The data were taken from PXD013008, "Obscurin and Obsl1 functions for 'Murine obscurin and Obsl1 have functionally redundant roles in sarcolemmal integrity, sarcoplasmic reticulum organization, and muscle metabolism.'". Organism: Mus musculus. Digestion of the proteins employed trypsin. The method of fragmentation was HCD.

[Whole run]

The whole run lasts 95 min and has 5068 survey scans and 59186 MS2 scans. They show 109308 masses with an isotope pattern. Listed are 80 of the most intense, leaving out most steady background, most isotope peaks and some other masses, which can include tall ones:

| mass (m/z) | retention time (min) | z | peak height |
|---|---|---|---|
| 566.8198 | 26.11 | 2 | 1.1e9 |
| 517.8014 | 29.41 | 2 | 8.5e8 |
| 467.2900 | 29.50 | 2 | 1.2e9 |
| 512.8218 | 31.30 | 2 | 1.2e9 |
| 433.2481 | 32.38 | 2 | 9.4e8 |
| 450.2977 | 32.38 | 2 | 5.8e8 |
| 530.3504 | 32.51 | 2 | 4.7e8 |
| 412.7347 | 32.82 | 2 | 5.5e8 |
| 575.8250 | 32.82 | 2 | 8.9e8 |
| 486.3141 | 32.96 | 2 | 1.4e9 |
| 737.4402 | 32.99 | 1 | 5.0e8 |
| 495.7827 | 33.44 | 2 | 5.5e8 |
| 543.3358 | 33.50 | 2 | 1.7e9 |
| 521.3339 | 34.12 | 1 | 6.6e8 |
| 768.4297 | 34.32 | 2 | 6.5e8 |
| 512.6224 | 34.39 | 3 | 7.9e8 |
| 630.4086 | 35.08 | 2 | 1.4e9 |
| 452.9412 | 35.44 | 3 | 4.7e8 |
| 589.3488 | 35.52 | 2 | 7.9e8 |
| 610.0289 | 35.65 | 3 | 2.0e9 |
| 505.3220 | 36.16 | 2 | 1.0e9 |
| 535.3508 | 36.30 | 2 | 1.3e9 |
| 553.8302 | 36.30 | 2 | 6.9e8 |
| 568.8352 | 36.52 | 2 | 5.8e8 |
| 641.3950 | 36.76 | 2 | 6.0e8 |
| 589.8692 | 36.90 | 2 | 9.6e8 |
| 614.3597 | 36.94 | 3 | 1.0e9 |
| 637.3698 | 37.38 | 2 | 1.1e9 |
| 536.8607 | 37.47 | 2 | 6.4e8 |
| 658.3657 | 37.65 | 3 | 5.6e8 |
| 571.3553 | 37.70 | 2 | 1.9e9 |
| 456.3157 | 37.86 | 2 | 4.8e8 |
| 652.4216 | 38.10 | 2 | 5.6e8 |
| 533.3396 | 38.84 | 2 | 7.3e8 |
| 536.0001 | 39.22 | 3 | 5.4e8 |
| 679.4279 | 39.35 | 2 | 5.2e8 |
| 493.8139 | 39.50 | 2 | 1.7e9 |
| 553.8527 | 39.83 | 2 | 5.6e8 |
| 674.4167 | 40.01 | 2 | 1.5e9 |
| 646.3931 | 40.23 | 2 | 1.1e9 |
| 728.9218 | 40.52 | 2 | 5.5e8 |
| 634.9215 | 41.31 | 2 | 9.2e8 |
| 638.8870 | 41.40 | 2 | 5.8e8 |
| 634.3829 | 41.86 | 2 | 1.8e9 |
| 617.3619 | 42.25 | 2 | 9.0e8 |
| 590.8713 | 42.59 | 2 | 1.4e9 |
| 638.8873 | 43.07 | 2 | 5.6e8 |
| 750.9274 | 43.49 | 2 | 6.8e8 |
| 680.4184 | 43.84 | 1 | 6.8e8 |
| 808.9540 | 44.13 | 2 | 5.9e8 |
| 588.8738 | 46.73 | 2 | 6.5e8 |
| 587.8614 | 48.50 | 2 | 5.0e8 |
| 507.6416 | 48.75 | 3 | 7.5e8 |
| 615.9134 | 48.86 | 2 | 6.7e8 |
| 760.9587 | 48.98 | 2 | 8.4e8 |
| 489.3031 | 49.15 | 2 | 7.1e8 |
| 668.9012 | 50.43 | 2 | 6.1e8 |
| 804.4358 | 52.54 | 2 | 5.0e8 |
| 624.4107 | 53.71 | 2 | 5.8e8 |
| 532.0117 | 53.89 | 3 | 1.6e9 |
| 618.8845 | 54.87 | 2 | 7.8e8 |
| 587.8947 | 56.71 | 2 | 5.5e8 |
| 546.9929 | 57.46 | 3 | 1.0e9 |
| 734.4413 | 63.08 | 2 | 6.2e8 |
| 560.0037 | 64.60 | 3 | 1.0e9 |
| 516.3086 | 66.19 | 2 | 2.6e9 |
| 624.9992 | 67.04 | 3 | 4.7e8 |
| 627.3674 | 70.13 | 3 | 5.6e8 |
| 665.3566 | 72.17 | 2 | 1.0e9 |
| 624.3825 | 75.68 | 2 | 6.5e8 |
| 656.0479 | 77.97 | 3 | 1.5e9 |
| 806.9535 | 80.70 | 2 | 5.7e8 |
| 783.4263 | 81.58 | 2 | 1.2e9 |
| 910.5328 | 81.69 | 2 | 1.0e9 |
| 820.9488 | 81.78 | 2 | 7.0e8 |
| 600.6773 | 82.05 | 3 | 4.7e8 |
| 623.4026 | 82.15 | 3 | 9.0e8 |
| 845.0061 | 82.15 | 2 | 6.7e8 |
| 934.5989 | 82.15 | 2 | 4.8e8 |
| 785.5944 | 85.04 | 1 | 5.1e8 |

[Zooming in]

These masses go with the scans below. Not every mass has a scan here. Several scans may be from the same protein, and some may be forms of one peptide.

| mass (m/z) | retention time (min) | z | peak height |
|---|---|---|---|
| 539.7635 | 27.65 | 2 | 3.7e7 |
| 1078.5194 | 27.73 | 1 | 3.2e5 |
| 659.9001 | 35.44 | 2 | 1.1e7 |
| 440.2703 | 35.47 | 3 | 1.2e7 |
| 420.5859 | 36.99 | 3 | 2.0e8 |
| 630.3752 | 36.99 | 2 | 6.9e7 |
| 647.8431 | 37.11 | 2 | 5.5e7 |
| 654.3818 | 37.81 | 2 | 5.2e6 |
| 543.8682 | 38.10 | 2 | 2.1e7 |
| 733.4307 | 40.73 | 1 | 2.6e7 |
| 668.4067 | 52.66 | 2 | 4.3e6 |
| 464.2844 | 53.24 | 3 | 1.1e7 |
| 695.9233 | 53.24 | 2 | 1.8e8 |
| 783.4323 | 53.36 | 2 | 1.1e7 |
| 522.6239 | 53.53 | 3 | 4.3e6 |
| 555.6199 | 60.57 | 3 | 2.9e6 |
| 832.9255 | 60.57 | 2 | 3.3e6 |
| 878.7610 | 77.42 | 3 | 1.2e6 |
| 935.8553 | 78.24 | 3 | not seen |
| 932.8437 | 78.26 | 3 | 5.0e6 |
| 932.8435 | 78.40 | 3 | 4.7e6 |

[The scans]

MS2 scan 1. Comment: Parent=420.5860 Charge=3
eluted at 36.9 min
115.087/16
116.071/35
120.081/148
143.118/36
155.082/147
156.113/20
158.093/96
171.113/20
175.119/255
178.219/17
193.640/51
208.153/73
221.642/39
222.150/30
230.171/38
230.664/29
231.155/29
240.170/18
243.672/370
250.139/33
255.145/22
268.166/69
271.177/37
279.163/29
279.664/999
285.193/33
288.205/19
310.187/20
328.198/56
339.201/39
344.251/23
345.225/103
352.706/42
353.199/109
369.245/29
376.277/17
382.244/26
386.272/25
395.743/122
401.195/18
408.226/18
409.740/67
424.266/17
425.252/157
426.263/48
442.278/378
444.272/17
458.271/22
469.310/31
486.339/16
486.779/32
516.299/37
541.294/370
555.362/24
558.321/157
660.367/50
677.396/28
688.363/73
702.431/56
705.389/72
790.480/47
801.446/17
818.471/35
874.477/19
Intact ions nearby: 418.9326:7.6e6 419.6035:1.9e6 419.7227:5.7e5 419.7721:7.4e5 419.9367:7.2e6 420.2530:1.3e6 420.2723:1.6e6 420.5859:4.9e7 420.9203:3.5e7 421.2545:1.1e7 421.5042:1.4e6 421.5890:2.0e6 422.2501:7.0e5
Matched peaks:
ion	m/z
y1 +R	175.119
y2 +L	288.205
y3 +G	345.225
y4 +P	442.278
y4^2	221.642
y5 +I	555.362
y6 +F	702.431
y8 +GD	874.477
b1 +[TMT6plex]-R	386.272
b1^2	193.640
b2^2 +G	222.150
b3 +D	558.321
b3^2	279.664
b4 +F	705.389
b4^2	353.199
b5 +I	818.471
b5^2	409.740
b6^2 +P	458.271
b7^2 +G	486.779
y1-NH3	158.093
y2-NH3	271.177
y3-NH3	328.198
y4-H2O	424.266
y4-NH3	425.252
b2-NH3	426.263
b3-NH3	541.294
b4-NH3	688.363
b5-NH3	801.446
a4	677.396
a5	790.480
internal GL-CO	143.118
internal PG	155.082
internal GL	171.113
internal IPG	268.166
imm. F	120.081
intact tag	230.171
What it could be:
1. [TMT6plex]-RGDFIPGLR	99%
Source protein: Pyruvate dehydrogenase E1 component subunit alpha, somatic form, mitochondrial (Pdha1, P35486)

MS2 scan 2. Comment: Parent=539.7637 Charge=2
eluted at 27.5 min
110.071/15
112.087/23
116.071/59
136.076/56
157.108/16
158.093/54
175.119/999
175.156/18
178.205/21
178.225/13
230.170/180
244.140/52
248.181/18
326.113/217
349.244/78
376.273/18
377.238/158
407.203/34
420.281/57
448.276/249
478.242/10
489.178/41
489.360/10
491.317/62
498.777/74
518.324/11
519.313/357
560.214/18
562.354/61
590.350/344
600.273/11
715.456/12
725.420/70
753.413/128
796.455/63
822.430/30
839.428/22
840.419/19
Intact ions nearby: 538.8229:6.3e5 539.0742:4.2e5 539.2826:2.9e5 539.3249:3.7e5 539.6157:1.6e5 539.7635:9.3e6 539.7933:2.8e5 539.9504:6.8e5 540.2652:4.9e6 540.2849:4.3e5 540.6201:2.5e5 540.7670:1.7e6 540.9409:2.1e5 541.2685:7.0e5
Matched peaks:
ion	m/z
y1 +R	175.119
y2 +C[Trioxidation]	326.113
y3 +Y	489.178
y4 +A	560.214
b1 +[TMT6plex]-F	377.238
b2 +A	448.276
b3 +A	519.313
b4 +A	590.350
b5 +Y	753.413
y1-H2O	157.108
y1-NH3	158.093
a1	349.244
a2	420.281
a3	491.317
a4	562.354
a5	725.420
imm. R-NH3	112.087
imm. Y	136.076
intact tag	230.170
What it could be:
1. [TMT6plex]-FAAAYC[Trioxidation]R	90%
Source protein: Pyruvate dehydrogenase E1 component subunit alpha, somatic form, mitochondrial (Pdha1, P35486)

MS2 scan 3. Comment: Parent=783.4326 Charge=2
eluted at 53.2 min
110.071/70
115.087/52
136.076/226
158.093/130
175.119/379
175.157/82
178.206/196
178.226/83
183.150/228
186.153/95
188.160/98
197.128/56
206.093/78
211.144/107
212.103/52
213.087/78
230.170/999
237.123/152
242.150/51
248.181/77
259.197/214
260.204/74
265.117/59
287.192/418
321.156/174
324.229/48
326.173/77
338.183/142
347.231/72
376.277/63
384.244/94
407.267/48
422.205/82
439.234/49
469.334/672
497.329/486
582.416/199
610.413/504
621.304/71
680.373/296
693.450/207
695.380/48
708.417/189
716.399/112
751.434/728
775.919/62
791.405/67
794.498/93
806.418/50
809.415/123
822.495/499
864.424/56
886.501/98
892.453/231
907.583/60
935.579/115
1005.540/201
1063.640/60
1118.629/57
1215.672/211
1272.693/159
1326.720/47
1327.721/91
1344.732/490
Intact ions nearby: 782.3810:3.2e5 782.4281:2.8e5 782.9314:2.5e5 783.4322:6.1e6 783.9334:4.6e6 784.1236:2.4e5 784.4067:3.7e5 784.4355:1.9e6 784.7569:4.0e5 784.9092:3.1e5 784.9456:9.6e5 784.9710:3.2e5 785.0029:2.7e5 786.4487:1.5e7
Matched peaks:
ion	m/z
y1 +R	175.119
y2 +Y	338.183
y3 +T	439.234
y5 +LQ	680.373
y6 +E	809.415
b1 +[TMT6plex]-G	287.192
b2 +P	384.244
b3 +I	497.329
b4 +L	610.413
y1-NH3	158.093
y2-NH3	321.156
y3-NH3	422.205
y6-H2O	791.405
y7-CH4SO	892.453
y8-CH4SO	1005.540
y9-CH4SO	1118.629
y10-CH4SO	1215.672
b5-CH4SO	693.450
b6-CH4SO	822.495
b7-CH4SO	935.579
b8-CH4SO	1063.640
a1	259.197
a3	469.334
a4	582.416
p-CH4SO^2	751.434
internal PIL	324.229
imm. Y	136.076
intact tag	230.170
What it could be:
1. [TMT6plex]-GPILM[Oxidation]ELQTYR	99%
Source protein: Pyruvate dehydrogenase E1 component subunit alpha, somatic form, mitochondrial (Pdha1, P35486)

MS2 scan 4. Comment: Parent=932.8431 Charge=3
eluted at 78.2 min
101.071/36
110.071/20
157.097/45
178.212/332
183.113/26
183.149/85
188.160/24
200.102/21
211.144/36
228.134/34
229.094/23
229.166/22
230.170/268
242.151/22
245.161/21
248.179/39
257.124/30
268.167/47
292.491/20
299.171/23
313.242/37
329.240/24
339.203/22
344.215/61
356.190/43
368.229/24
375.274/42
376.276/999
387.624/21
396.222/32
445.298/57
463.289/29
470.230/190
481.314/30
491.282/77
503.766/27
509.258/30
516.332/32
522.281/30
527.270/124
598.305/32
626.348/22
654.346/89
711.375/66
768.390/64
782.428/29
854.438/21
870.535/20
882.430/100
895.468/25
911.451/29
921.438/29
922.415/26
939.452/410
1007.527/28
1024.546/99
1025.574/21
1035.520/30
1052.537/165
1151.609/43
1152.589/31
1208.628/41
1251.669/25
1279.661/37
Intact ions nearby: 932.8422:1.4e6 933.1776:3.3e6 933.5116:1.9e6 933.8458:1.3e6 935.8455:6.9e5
Matched peaks:
ion	m/z
y1 +K[TMT6plex]	376.276
y2 +C[Trioxidation]	527.270
y3 +A	598.305
y5 +AL	782.428
b1 +[TMT6plex]-N	344.215
b2 +F	491.282
b3 +Y	654.346
b5 +GG	768.390
b6 +N	882.430
b7 +G	939.452
b8 +I	1052.537
b9 +V	1151.609
b10 +G	1208.628
b11 +A	1279.661
y2-H2O	509.258
b7-H2O	921.438
a2	463.289
a3	626.348
a6	854.438
a7	911.451
a8	1024.546
a11	1251.669
internal VG	157.097
internal PL-CO	183.149
internal AQ	200.102
internal PL	211.144
internal QV	228.134
internal GGN	229.094
internal LGA	242.151
internal GAQ	257.124
internal PLG	268.167
internal AQV	299.171
internal PLGA	339.203
internal AQVP	396.222
imm. Q	101.071
intact tag	230.170
What it could be:
1. [TMT6plex]-NFYGGNGIVGAQVPLGAGIALAC[Trioxidation]K[TMT6plex]	90%
Source protein: Pyruvate dehydrogenase E1 component subunit alpha, somatic form, mitochondrial (Pdha1, P35486)

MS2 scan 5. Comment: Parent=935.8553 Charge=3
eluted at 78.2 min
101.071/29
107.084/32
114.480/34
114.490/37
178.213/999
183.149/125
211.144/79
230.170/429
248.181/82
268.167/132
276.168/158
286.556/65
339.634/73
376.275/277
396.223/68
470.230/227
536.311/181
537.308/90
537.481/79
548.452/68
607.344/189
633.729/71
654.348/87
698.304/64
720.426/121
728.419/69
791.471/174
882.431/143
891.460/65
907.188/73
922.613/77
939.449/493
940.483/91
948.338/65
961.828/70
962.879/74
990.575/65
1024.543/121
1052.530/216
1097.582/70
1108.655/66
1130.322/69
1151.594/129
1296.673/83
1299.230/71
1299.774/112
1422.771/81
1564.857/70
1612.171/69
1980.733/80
Against scan 4, this peptide measures about 9.04 Da heavier. Recurring here: scan 4's b3, b6, b7, b8, b9 and y1. Shifted by that mass: that scan's y2 to 536.311, y3 to 607.344, y5 to 791.471.
Matched peaks:
ion	m/z
y1 +K[TMT6plex]	376.275
y2 +C[Carbamidomethyl]	536.311
y3 +A	607.344
y4 +L	720.426
y5 +A	791.471
y11	1299.774
b3 +[TMT6plex]-NFY	654.348
b6 +GGN	882.431
b7 +G	939.449
b8 +I	1052.530
b9 +V	1151.594
a8	1024.543
internal PLG	268.167
internal AQVP	396.223
imm. Q	101.071
intact tag	230.170
What it could be:
1. [TMT6plex]-NFYGGNGIVGAQVPLGAGIALAC[Carbamidomethyl]K[TMT6plex]	90%
Source protein: Pyruvate dehydrogenase E1 component subunit alpha, somatic form, mitochondrial (Pdha1, P35486)

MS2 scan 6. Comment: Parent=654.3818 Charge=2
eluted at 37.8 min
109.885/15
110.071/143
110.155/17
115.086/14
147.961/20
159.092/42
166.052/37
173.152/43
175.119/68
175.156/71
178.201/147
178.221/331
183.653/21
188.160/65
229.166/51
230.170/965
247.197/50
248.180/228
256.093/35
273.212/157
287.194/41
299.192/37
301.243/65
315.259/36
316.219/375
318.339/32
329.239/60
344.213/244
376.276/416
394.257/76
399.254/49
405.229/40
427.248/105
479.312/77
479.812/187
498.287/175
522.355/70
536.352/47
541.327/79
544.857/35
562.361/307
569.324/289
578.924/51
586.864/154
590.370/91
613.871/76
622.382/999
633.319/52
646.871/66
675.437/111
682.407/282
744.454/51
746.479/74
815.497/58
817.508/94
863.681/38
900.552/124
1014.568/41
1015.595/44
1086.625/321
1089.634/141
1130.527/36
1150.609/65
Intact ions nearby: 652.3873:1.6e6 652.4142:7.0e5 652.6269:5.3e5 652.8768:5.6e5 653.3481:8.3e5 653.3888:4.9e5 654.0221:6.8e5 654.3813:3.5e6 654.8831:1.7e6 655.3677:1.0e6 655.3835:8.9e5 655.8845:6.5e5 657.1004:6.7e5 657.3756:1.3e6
Matched peaks:
ion	m/z
y1 +K[TMT6plex]	376.276
y2 +W	562.361
y3 +L	675.437
y4 +A	746.479
y5 +A	817.508
b1 +[TMT6plex]-N	344.213
b4 +M[Oxidation]AA	633.319
y6-CH4SO	900.552
b2-CH4SO	427.248
b3-CH4SO	498.287
b4-CH4SO	569.324
b5-CH4SO	682.407
a1	316.219
p-CH4SO^2	622.382
imm. W	159.092
intact tag	230.170
What it could be:
1. [TMT6plex]-NM[Oxidation]AALWK[TMT6plex]	99%
Source protein: Pyruvate dehydrogenase E1 component subunit alpha, somatic form, mitochondrial (Pdha1, P35486)

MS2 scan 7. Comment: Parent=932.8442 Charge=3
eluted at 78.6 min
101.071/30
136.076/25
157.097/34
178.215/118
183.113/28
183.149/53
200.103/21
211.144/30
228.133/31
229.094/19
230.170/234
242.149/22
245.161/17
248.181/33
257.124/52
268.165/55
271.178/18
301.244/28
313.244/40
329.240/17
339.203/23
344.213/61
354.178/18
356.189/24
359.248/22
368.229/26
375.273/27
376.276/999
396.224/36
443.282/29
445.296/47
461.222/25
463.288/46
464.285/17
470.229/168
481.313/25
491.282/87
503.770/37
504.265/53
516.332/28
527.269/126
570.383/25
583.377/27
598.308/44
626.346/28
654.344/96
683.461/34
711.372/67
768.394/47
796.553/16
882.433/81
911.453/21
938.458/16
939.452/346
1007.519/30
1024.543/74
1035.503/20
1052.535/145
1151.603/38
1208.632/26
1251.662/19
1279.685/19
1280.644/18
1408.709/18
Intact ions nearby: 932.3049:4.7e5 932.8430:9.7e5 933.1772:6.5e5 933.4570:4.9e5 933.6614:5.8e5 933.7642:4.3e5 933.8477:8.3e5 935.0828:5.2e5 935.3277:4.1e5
The same precursor as scan 4 and at about the same time. Recurring here: that scan's b6, b7, b8, b9, b10, y1, y2 and y3.
Matched peaks:
ion	m/z
y1 +K[TMT6plex]	376.276
y2 +C[Trioxidation]	527.269
y3 +A	598.308
b1 +[TMT6plex]-N	344.213
b2 +F	491.282
b3 +Y	654.344
b4 +G	711.372
b5 +G	768.394
b6 +N	882.433
b7 +G	939.452
b8 +I	1052.535
b9 +V	1151.603
b10 +G	1208.632
y1-NH3	359.248
y8-NH3^2	503.770
b8-NH3	1035.503
a2	463.288
a3	626.346
a7	911.453
a8	1024.543
internal VG	157.097
internal PL-CO	183.149
internal AQ	200.103
internal PL	211.144
internal QV	228.133
internal GGN	229.094
internal LGA	242.149
internal GAQ	257.124
internal PLG	268.165
internal PLGA	339.203
internal AQVP	396.224
imm. Q	101.071
imm. Y	136.076
intact tag	230.170
What it could be:
1. [TMT6plex]-NFYGGNGIVGAQVPLGAGIALAC[Trioxidation]K[TMT6plex]	90%
Source protein: Pyruvate dehydrogenase E1 component subunit alpha, somatic form, mitochondrial (Pdha1, P35486)

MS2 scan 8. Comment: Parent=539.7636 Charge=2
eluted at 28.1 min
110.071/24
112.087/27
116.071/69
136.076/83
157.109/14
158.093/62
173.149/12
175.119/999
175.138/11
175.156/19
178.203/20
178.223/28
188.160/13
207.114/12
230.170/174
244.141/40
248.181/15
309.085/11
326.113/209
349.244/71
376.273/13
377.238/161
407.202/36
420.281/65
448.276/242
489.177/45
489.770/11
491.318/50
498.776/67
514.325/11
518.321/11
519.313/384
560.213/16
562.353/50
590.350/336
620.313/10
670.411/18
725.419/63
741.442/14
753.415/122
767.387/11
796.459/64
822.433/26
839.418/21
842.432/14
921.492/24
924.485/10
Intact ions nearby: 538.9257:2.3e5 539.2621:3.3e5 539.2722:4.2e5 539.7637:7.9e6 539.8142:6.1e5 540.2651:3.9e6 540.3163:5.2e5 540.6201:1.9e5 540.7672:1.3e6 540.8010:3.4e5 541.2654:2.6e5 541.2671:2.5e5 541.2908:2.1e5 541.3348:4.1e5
Same precursor as scan 2. The peaks in common include scan 2's b2, b3, b4, b5, y1, y2, y3 and y4.
Matched peaks:
ion	m/z
y1 +R	175.119
y2 +C[Trioxidation]	326.113
y3 +Y	489.177
y4 +A	560.213
b1 +[TMT6plex]-F	377.238
b2 +A	448.276
b3 +A	519.313
b4 +A	590.350
b5 +Y	753.415
y1-H2O	157.109
y1-NH3	158.093
y2-NH3	309.085
a1	349.244
a2	420.281
a3	491.318
a4	562.353
a5	725.419
imm. R-NH3	112.087
imm. Y	136.076
intact tag	230.170
What it could be:
1. [TMT6plex]-FAAAYC[Trioxidation]R	90%
Source protein: Pyruvate dehydrogenase E1 component subunit alpha, somatic form, mitochondrial (Pdha1, P35486)

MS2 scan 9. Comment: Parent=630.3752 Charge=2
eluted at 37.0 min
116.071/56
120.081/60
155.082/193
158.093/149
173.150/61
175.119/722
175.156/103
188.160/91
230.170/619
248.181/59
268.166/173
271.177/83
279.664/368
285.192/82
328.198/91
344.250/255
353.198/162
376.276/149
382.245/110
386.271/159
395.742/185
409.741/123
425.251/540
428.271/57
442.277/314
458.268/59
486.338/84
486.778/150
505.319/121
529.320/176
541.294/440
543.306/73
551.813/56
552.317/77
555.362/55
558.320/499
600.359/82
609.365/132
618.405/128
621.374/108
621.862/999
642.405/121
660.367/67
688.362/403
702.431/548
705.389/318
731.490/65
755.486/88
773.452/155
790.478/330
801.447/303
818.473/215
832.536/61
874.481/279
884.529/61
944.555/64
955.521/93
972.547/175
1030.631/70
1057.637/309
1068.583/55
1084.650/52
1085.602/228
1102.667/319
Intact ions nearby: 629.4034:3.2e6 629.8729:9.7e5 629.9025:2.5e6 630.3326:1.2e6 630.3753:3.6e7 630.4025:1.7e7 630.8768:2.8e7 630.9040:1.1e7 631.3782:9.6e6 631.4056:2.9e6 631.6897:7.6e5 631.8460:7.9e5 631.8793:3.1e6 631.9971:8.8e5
Same neutral mass as scan 1, at another charge and at about the same time. Recurring here: that scan's b5^2, b6^2, b7^2, y1, y4, y5, y6 and y8.
Matched peaks:
ion	m/z
y1 +R	175.119
y4 +PGL	442.277
y5 +I	555.362
y6 +F	702.431
y8 +GD	874.481
b1 +[TMT6plex]-R	386.271
b3 +GD	558.320
b4 +F	705.389
b4^2	353.198
b5 +I	818.473
b5^2	409.741
b6^2 +P	458.268
b7 +G	972.547
b7^2	486.778
y1-NH3	158.093
y2-NH3	271.177
y3-NH3	328.198
y4-NH3	425.251
b3-NH3	541.294
b4-NH3	688.362
b5-NH3	801.447
b7-NH3	955.521
a5	790.478
a7	944.555
p-H2O^2	621.374
p-NH3^2	621.862
internal PG	155.082
internal IPG	268.166
imm. F	120.081
intact tag	230.170
What it could be:
1. [TMT6plex]-RGDFIPGLR	99%
Source protein: Pyruvate dehydrogenase E1 component subunit alpha, somatic form, mitochondrial (Pdha1, P35486)

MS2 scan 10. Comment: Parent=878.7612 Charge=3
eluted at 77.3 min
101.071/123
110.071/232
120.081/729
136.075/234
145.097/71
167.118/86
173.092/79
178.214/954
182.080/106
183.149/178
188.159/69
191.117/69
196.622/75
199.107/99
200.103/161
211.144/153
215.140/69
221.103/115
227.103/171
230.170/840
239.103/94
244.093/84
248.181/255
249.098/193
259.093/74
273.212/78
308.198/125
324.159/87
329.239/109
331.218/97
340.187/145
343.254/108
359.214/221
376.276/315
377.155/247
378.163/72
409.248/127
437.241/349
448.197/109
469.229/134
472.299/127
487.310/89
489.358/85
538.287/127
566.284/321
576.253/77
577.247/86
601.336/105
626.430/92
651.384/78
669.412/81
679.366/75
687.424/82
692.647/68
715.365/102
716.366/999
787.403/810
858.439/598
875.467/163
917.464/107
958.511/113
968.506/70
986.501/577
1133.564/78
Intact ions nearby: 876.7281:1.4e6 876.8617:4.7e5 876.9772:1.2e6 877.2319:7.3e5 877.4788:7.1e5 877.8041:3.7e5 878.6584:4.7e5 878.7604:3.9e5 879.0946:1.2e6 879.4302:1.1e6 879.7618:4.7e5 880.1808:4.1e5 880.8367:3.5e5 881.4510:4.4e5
Matched peaks:
ion	m/z
y1 +Y	182.080
y2 +G	239.103
y8	917.464
b1 +[TMT6plex]-E	359.214
b2 +I	472.299
b3 +E	601.336
b4 +D	716.366
b5 +A	787.403
b6 +A	858.439
b7 +Q	986.501
b8 +F	1133.564
a1	331.218
internal PPL	308.198
internal PLE	340.187
internal EPPL	437.241
internal PLEE	469.229
internal PPLEE	566.284
internal PPLEEL	679.366
imm. Q	101.071
imm. F	120.081
imm. Y	136.075
intact tag	230.170
What it could be:
1. [TMT6plex]-EIEDAAQFATADPEPPLEELGY	99%
Source protein: Pyruvate dehydrogenase E1 component subunit alpha, somatic form, mitochondrial (Pdha1, P35486)

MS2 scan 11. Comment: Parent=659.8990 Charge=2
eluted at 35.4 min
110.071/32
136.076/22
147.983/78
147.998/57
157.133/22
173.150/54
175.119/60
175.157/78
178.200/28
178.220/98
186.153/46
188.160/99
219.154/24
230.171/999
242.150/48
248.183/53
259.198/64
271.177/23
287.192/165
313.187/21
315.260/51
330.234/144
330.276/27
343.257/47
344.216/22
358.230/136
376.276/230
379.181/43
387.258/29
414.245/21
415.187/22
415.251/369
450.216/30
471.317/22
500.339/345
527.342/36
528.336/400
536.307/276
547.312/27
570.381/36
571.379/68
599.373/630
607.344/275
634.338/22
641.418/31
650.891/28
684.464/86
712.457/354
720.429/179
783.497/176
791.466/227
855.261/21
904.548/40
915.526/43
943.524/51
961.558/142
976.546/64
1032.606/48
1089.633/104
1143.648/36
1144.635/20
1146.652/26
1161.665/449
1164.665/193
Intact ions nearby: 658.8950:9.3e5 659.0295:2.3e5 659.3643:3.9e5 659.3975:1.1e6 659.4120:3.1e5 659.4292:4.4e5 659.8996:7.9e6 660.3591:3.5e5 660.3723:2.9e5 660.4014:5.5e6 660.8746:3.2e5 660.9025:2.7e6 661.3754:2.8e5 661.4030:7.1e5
Relative to scan 5, this peptide measures about 1486.76 Da lighter. Recurring here: scan 5's y1, y2, y3, y4 and y5.
Matched peaks:
ion	m/z
y1 +K[TMT6plex]	376.276
y2 +C[Carbamidomethyl]	536.307
y3 +A	607.344
y4 +L	720.429
y5 +A	791.466
y6 +I	904.548
y8 +AG	1032.606
b1 +[TMT6plex]-G	287.192
b2 +A	358.230
b3 +G	415.251
b4 +I	528.336
b5 +A	599.373
b6 +L	712.457
b7 +A	783.497
b8 +C[Carbamidomethyl]	943.524
a1	259.198
a2	330.234
a3	387.258
a4	500.339
a5	571.379
a6	684.464
a8	915.526
p-H2O^2	650.891
internal AGI	242.150
internal AGIA	313.187
intact tag	230.171
What it could be:
1. [TMT6plex]-GAGIALAC[Carbamidomethyl]K[TMT6plex]	99%
Source protein: Pyruvate dehydrogenase E1 component subunit alpha, somatic form, mitochondrial (Pdha1, P35486)

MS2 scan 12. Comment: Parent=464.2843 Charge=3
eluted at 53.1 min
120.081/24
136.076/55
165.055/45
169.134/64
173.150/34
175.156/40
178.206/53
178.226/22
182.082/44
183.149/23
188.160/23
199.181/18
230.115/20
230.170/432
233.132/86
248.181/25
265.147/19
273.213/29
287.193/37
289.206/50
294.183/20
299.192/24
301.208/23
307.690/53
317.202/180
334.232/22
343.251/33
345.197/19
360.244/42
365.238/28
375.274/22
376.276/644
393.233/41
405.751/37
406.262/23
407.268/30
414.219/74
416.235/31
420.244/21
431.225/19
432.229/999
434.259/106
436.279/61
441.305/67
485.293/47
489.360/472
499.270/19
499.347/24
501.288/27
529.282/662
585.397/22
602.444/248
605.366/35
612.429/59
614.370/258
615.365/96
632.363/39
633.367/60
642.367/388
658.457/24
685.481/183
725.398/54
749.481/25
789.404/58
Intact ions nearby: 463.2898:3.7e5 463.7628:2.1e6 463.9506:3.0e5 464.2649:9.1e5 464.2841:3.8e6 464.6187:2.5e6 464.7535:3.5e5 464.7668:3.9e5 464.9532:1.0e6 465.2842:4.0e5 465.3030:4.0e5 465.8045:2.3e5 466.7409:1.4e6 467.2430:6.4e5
Matched peaks:
ion	m/z
y1 +K[TMT6plex]	376.276
y2 +L	489.360
y3 +L	602.444
y4 +M[Oxidation]	749.481
b1 +[TMT6plex]-S	317.202
b2 +D	432.229
b3 +P	529.282
b4 +I	642.367
b5 +M[Oxidation]	789.404
y4-CH4SO	685.481
b2-H2O	414.219
a1	289.206
a3	501.288
a4	614.370
intact tag	230.170
What it could be:
1. [TMT6plex]-SDPIM[Oxidation]LLK[TMT6plex]	99%
Source protein: Pyruvate dehydrogenase E1 component subunit alpha, somatic form, mitochondrial (Pdha1, P35486)

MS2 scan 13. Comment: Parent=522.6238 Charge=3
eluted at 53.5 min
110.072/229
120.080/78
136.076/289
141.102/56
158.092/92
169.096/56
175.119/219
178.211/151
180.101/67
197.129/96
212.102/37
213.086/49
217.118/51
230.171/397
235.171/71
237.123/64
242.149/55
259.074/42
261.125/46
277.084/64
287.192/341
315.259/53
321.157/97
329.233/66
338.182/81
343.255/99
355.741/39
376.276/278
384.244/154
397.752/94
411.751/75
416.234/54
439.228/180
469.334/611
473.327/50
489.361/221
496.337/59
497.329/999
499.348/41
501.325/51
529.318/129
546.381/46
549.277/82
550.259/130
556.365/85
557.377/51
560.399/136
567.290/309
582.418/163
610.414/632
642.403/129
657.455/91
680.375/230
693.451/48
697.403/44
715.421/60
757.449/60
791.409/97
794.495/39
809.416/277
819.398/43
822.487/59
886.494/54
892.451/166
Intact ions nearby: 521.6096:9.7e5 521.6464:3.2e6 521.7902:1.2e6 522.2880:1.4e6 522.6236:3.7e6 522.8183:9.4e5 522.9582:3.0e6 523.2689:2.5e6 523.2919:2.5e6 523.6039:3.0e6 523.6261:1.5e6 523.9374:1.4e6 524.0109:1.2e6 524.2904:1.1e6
Same neutral mass as scan 3, at another charge and at about the same time. Shared peaks include that scan's b2, b3, b4, y1, y2, y3, y5 and y6.
Matched peaks:
ion	m/z
y1 +R	175.119
y2 +Y	338.182
y3 +T	439.228
y4 +Q	567.290
y5 +L	680.375
y6 +E	809.416
b1 +[TMT6plex]-G	287.192
b2 +P	384.244
b3 +I	497.329
b4 +L	610.414
b5 +M[Oxidation]	757.449
b6 +E	886.494
y1-NH3	158.092
y2-NH3	321.157
y4-H2O	549.277
y4-NH3	550.259
y6-H2O	791.409
y7-CH4SO	892.451
b5-CH4SO	693.451
a3	469.334
a4	582.418
internal LQ	242.149
internal M[Oxidation]E-H2O	259.074
internal LM[Oxidation]	261.125
internal M[Oxidation]E	277.084
imm. Y	136.076
intact tag	230.171
What it could be:
1. [TMT6plex]-GPILM[Oxidation]ELQTYR	99%
Source protein: Pyruvate dehydrogenase E1 component subunit alpha, somatic form, mitochondrial (Pdha1, P35486)

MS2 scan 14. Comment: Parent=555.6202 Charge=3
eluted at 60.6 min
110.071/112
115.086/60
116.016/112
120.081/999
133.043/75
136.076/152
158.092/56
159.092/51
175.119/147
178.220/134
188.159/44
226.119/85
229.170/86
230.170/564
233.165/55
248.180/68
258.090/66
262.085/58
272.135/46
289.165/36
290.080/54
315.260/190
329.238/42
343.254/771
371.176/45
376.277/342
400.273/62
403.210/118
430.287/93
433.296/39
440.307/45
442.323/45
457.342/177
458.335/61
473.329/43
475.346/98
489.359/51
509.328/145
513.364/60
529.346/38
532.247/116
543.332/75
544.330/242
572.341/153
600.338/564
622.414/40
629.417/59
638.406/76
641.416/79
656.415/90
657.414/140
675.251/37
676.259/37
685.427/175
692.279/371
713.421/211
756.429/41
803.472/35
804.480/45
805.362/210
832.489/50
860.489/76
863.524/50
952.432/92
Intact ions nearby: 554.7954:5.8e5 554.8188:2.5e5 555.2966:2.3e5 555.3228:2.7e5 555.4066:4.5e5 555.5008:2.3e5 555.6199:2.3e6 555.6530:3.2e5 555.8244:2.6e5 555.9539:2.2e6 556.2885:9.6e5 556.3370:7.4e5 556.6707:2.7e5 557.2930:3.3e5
Matched peaks:
ion	m/z
y1 +R	175.119
y2 +N	289.165
y4 +EN	532.247
y5 +C[Carbamidomethyl]	692.279
y6 +I	805.362
y7 +F	952.432
b1 +[TMT6plex]-L	343.254
b2 +P	440.307
b3 +C[Carbamidomethyl]	600.338
b4 +I	713.421
b5 +F	860.489
y1-NH3	158.092
y2-NH3	272.135
y5-NH3	675.251
a1	315.260
a3	572.341
a4	685.427
internal PC[Carbamidomethyl]	258.090
internal C[Carbamidomethyl]E-CO	262.085
internal C[Carbamidomethyl]E	290.080
internal PC[Carbamidomethyl]I	371.176
imm. F	120.081
imm. C(cam)	133.043
intact tag	230.170
What it could be:
1. [TMT6plex]-LPC[Carbamidomethyl]IFIC[Carbamidomethyl]ENNR	99%
Source protein: Pyruvate dehydrogenase E1 component subunit alpha, somatic form, mitochondrial (Pdha1, P35486)

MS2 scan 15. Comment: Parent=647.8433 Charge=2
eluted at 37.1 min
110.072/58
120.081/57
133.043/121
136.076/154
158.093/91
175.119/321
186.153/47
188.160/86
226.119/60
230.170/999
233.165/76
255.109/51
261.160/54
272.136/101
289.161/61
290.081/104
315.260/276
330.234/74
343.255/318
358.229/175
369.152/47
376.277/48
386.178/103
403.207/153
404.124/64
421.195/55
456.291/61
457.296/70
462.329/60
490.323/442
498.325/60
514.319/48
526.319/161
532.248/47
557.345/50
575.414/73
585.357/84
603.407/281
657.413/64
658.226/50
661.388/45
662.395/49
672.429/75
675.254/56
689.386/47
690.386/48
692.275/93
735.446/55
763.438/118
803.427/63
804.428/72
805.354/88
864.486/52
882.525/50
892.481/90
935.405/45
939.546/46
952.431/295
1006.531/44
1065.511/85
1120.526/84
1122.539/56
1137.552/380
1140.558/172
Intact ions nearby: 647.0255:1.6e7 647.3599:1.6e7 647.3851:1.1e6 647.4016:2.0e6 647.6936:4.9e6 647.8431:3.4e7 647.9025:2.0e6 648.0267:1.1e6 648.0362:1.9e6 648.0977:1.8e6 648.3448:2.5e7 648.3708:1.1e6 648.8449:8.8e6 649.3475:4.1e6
Relative to scan 14, this peptide measures about 370.17 Da lighter. Recurring here: scan 14's b1, y1, y2, y4, y5 and y7. Shifted by that mass: that scan's b5 to 490.323 (b2 here).
Matched peaks:
ion	m/z
y1 +R	175.119
y2 +N	289.161
y3 +N	403.207
y4 +E	532.248
y5 +C[Carbamidomethyl]	692.275
y7 +FI	952.431
b1 +[TMT6plex]-I	343.255
b2 +F	490.323
b3 +I	603.407
b4 +C[Carbamidomethyl]	763.438
b5 +E	892.481
b6 +N	1006.531
y1-NH3	158.093
y2-NH3	272.136
y3-NH3	386.178
y5-NH3	675.254
y7-NH3	935.405
a1	315.260
a2	462.329
a3	575.414
a4	735.446
a5	864.486
internal FI-CO	233.165
internal FI	261.160
internal C[Carbamidomethyl]E	290.081
internal C[Carbamidomethyl]EN	404.124
imm. F	120.081
imm. C(cam)	133.043
intact tag	230.170
What it could be:
1. [TMT6plex]-IFIC[Carbamidomethyl]ENNR	99%
Source protein: Pyruvate dehydrogenase E1 component subunit alpha, somatic form, mitochondrial (Pdha1, P35486)

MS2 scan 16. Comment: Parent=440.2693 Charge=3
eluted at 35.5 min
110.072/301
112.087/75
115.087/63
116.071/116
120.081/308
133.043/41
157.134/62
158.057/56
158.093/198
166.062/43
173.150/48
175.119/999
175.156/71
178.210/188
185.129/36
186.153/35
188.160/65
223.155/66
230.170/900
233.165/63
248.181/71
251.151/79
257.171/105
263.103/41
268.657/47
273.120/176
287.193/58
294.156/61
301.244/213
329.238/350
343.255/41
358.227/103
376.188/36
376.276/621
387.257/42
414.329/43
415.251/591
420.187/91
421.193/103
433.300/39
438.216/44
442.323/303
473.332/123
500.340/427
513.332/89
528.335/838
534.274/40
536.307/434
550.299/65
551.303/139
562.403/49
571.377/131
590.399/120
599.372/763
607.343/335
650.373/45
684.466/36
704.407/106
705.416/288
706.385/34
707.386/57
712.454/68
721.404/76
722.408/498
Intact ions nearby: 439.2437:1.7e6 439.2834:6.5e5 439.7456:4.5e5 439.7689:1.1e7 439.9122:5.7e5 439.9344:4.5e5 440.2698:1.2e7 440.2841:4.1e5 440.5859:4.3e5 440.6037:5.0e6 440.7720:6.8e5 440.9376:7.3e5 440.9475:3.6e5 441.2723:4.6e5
The same neutral mass as scan 11, at another charge and at about the same time. Shared peaks include scan 11's b2, b3, b4, b5, b6, y1, y2 and y3.
Matched peaks:
ion	m/z
y1 +K[TMT6plex]	376.276
y2 +C[Carbamidomethyl]	536.307
y2^2	268.657
y3 +A	607.343
b1 +[TMT6plex]-G	287.193
b2 +A	358.227
b3 +G	415.251
b4 +I	528.335
b5 +A	599.372
b6 +L	712.454
a3	387.257
a4	500.340
a5	571.377
a6	684.466
imm. C(cam)	133.043
intact tag	230.170
What it could be:
1. [TMT6plex]-GAGIALAC[Carbamidomethyl]K[TMT6plex]	99%
Source protein: Pyruvate dehydrogenase E1 component subunit alpha, somatic form, mitochondrial (Pdha1, P35486)

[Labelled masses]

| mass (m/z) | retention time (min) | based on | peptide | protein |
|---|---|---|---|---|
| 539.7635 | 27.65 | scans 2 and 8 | [TMT6plex]-FAAAYC[Trioxidation]R | Pdha1 |
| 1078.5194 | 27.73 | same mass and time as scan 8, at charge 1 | [TMT6plex]-FAAAYC[Trioxidation]R | Pdha1 |
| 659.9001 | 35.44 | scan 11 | [TMT6plex]-GAGIALAC[Carbamidomethyl]K[TMT6plex] | Pdha1 |
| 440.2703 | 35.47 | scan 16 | [TMT6plex]-GAGIALAC[Carbamidomethyl]K[TMT6plex] | Pdha1 |
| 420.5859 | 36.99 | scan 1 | [TMT6plex]-RGDFIPGLR | Pdha1 |
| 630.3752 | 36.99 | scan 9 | [TMT6plex]-RGDFIPGLR | Pdha1 |
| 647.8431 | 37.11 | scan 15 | [TMT6plex]-IFIC[Carbamidomethyl]ENNR | Pdha1 |
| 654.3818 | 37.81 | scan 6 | [TMT6plex]-NM[Oxidation]AALWK[TMT6plex] | Pdha1 |
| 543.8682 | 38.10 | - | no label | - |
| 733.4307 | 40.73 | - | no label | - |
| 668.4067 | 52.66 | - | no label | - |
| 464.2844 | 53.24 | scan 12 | [TMT6plex]-SDPIM[Oxidation]LLK[TMT6plex] | Pdha1 |
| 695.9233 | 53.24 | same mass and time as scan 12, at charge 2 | [TMT6plex]-SDPIM[Oxidation]LLK[TMT6plex] | Pdha1 |
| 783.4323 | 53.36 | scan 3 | [TMT6plex]-GPILM[Oxidation]ELQTYR | Pdha1 |
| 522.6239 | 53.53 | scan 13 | [TMT6plex]-GPILM[Oxidation]ELQTYR | Pdha1 |
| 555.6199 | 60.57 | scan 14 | [TMT6plex]-LPC[Carbamidomethyl]IFIC[Carbamidomethyl]ENNR | Pdha1 |
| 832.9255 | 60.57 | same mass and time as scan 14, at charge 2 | [TMT6plex]-LPC[Carbamidomethyl]IFIC[Carbamidomethyl]ENNR | Pdha1 |
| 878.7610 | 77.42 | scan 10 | [TMT6plex]-EIEDAAQFATADPEPPLEELGY | Pdha1 |
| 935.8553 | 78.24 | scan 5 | [TMT6plex]-NFYGGNGIVGAQVPLGAGIALAC[Carbamidomethyl]K[TMT6plex] | Pdha1 |
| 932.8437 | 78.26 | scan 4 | [TMT6plex]-NFYGGNGIVGAQVPLGAGIALAC[Trioxidation]K[TMT6plex] | Pdha1 |
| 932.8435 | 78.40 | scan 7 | [TMT6plex]-NFYGGNGIVGAQVPLGAGIALAC[Trioxidation]K[TMT6plex] | Pdha1 |

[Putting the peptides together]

- Scans 1, 2, 3, 4, 5, 6, 7, 8, 9, 10, 11, 12, 13, 14, 15 and 16: 10 peptides of Pyruvate dehydrogenase E1 component subunit alpha, somatic form, mitochondrial (Pdha1, P35486). These scans cover residues 159-182, 209-226, 245-253, 268-274, 278-288, 314-321 and 345-366 of its 390 residues.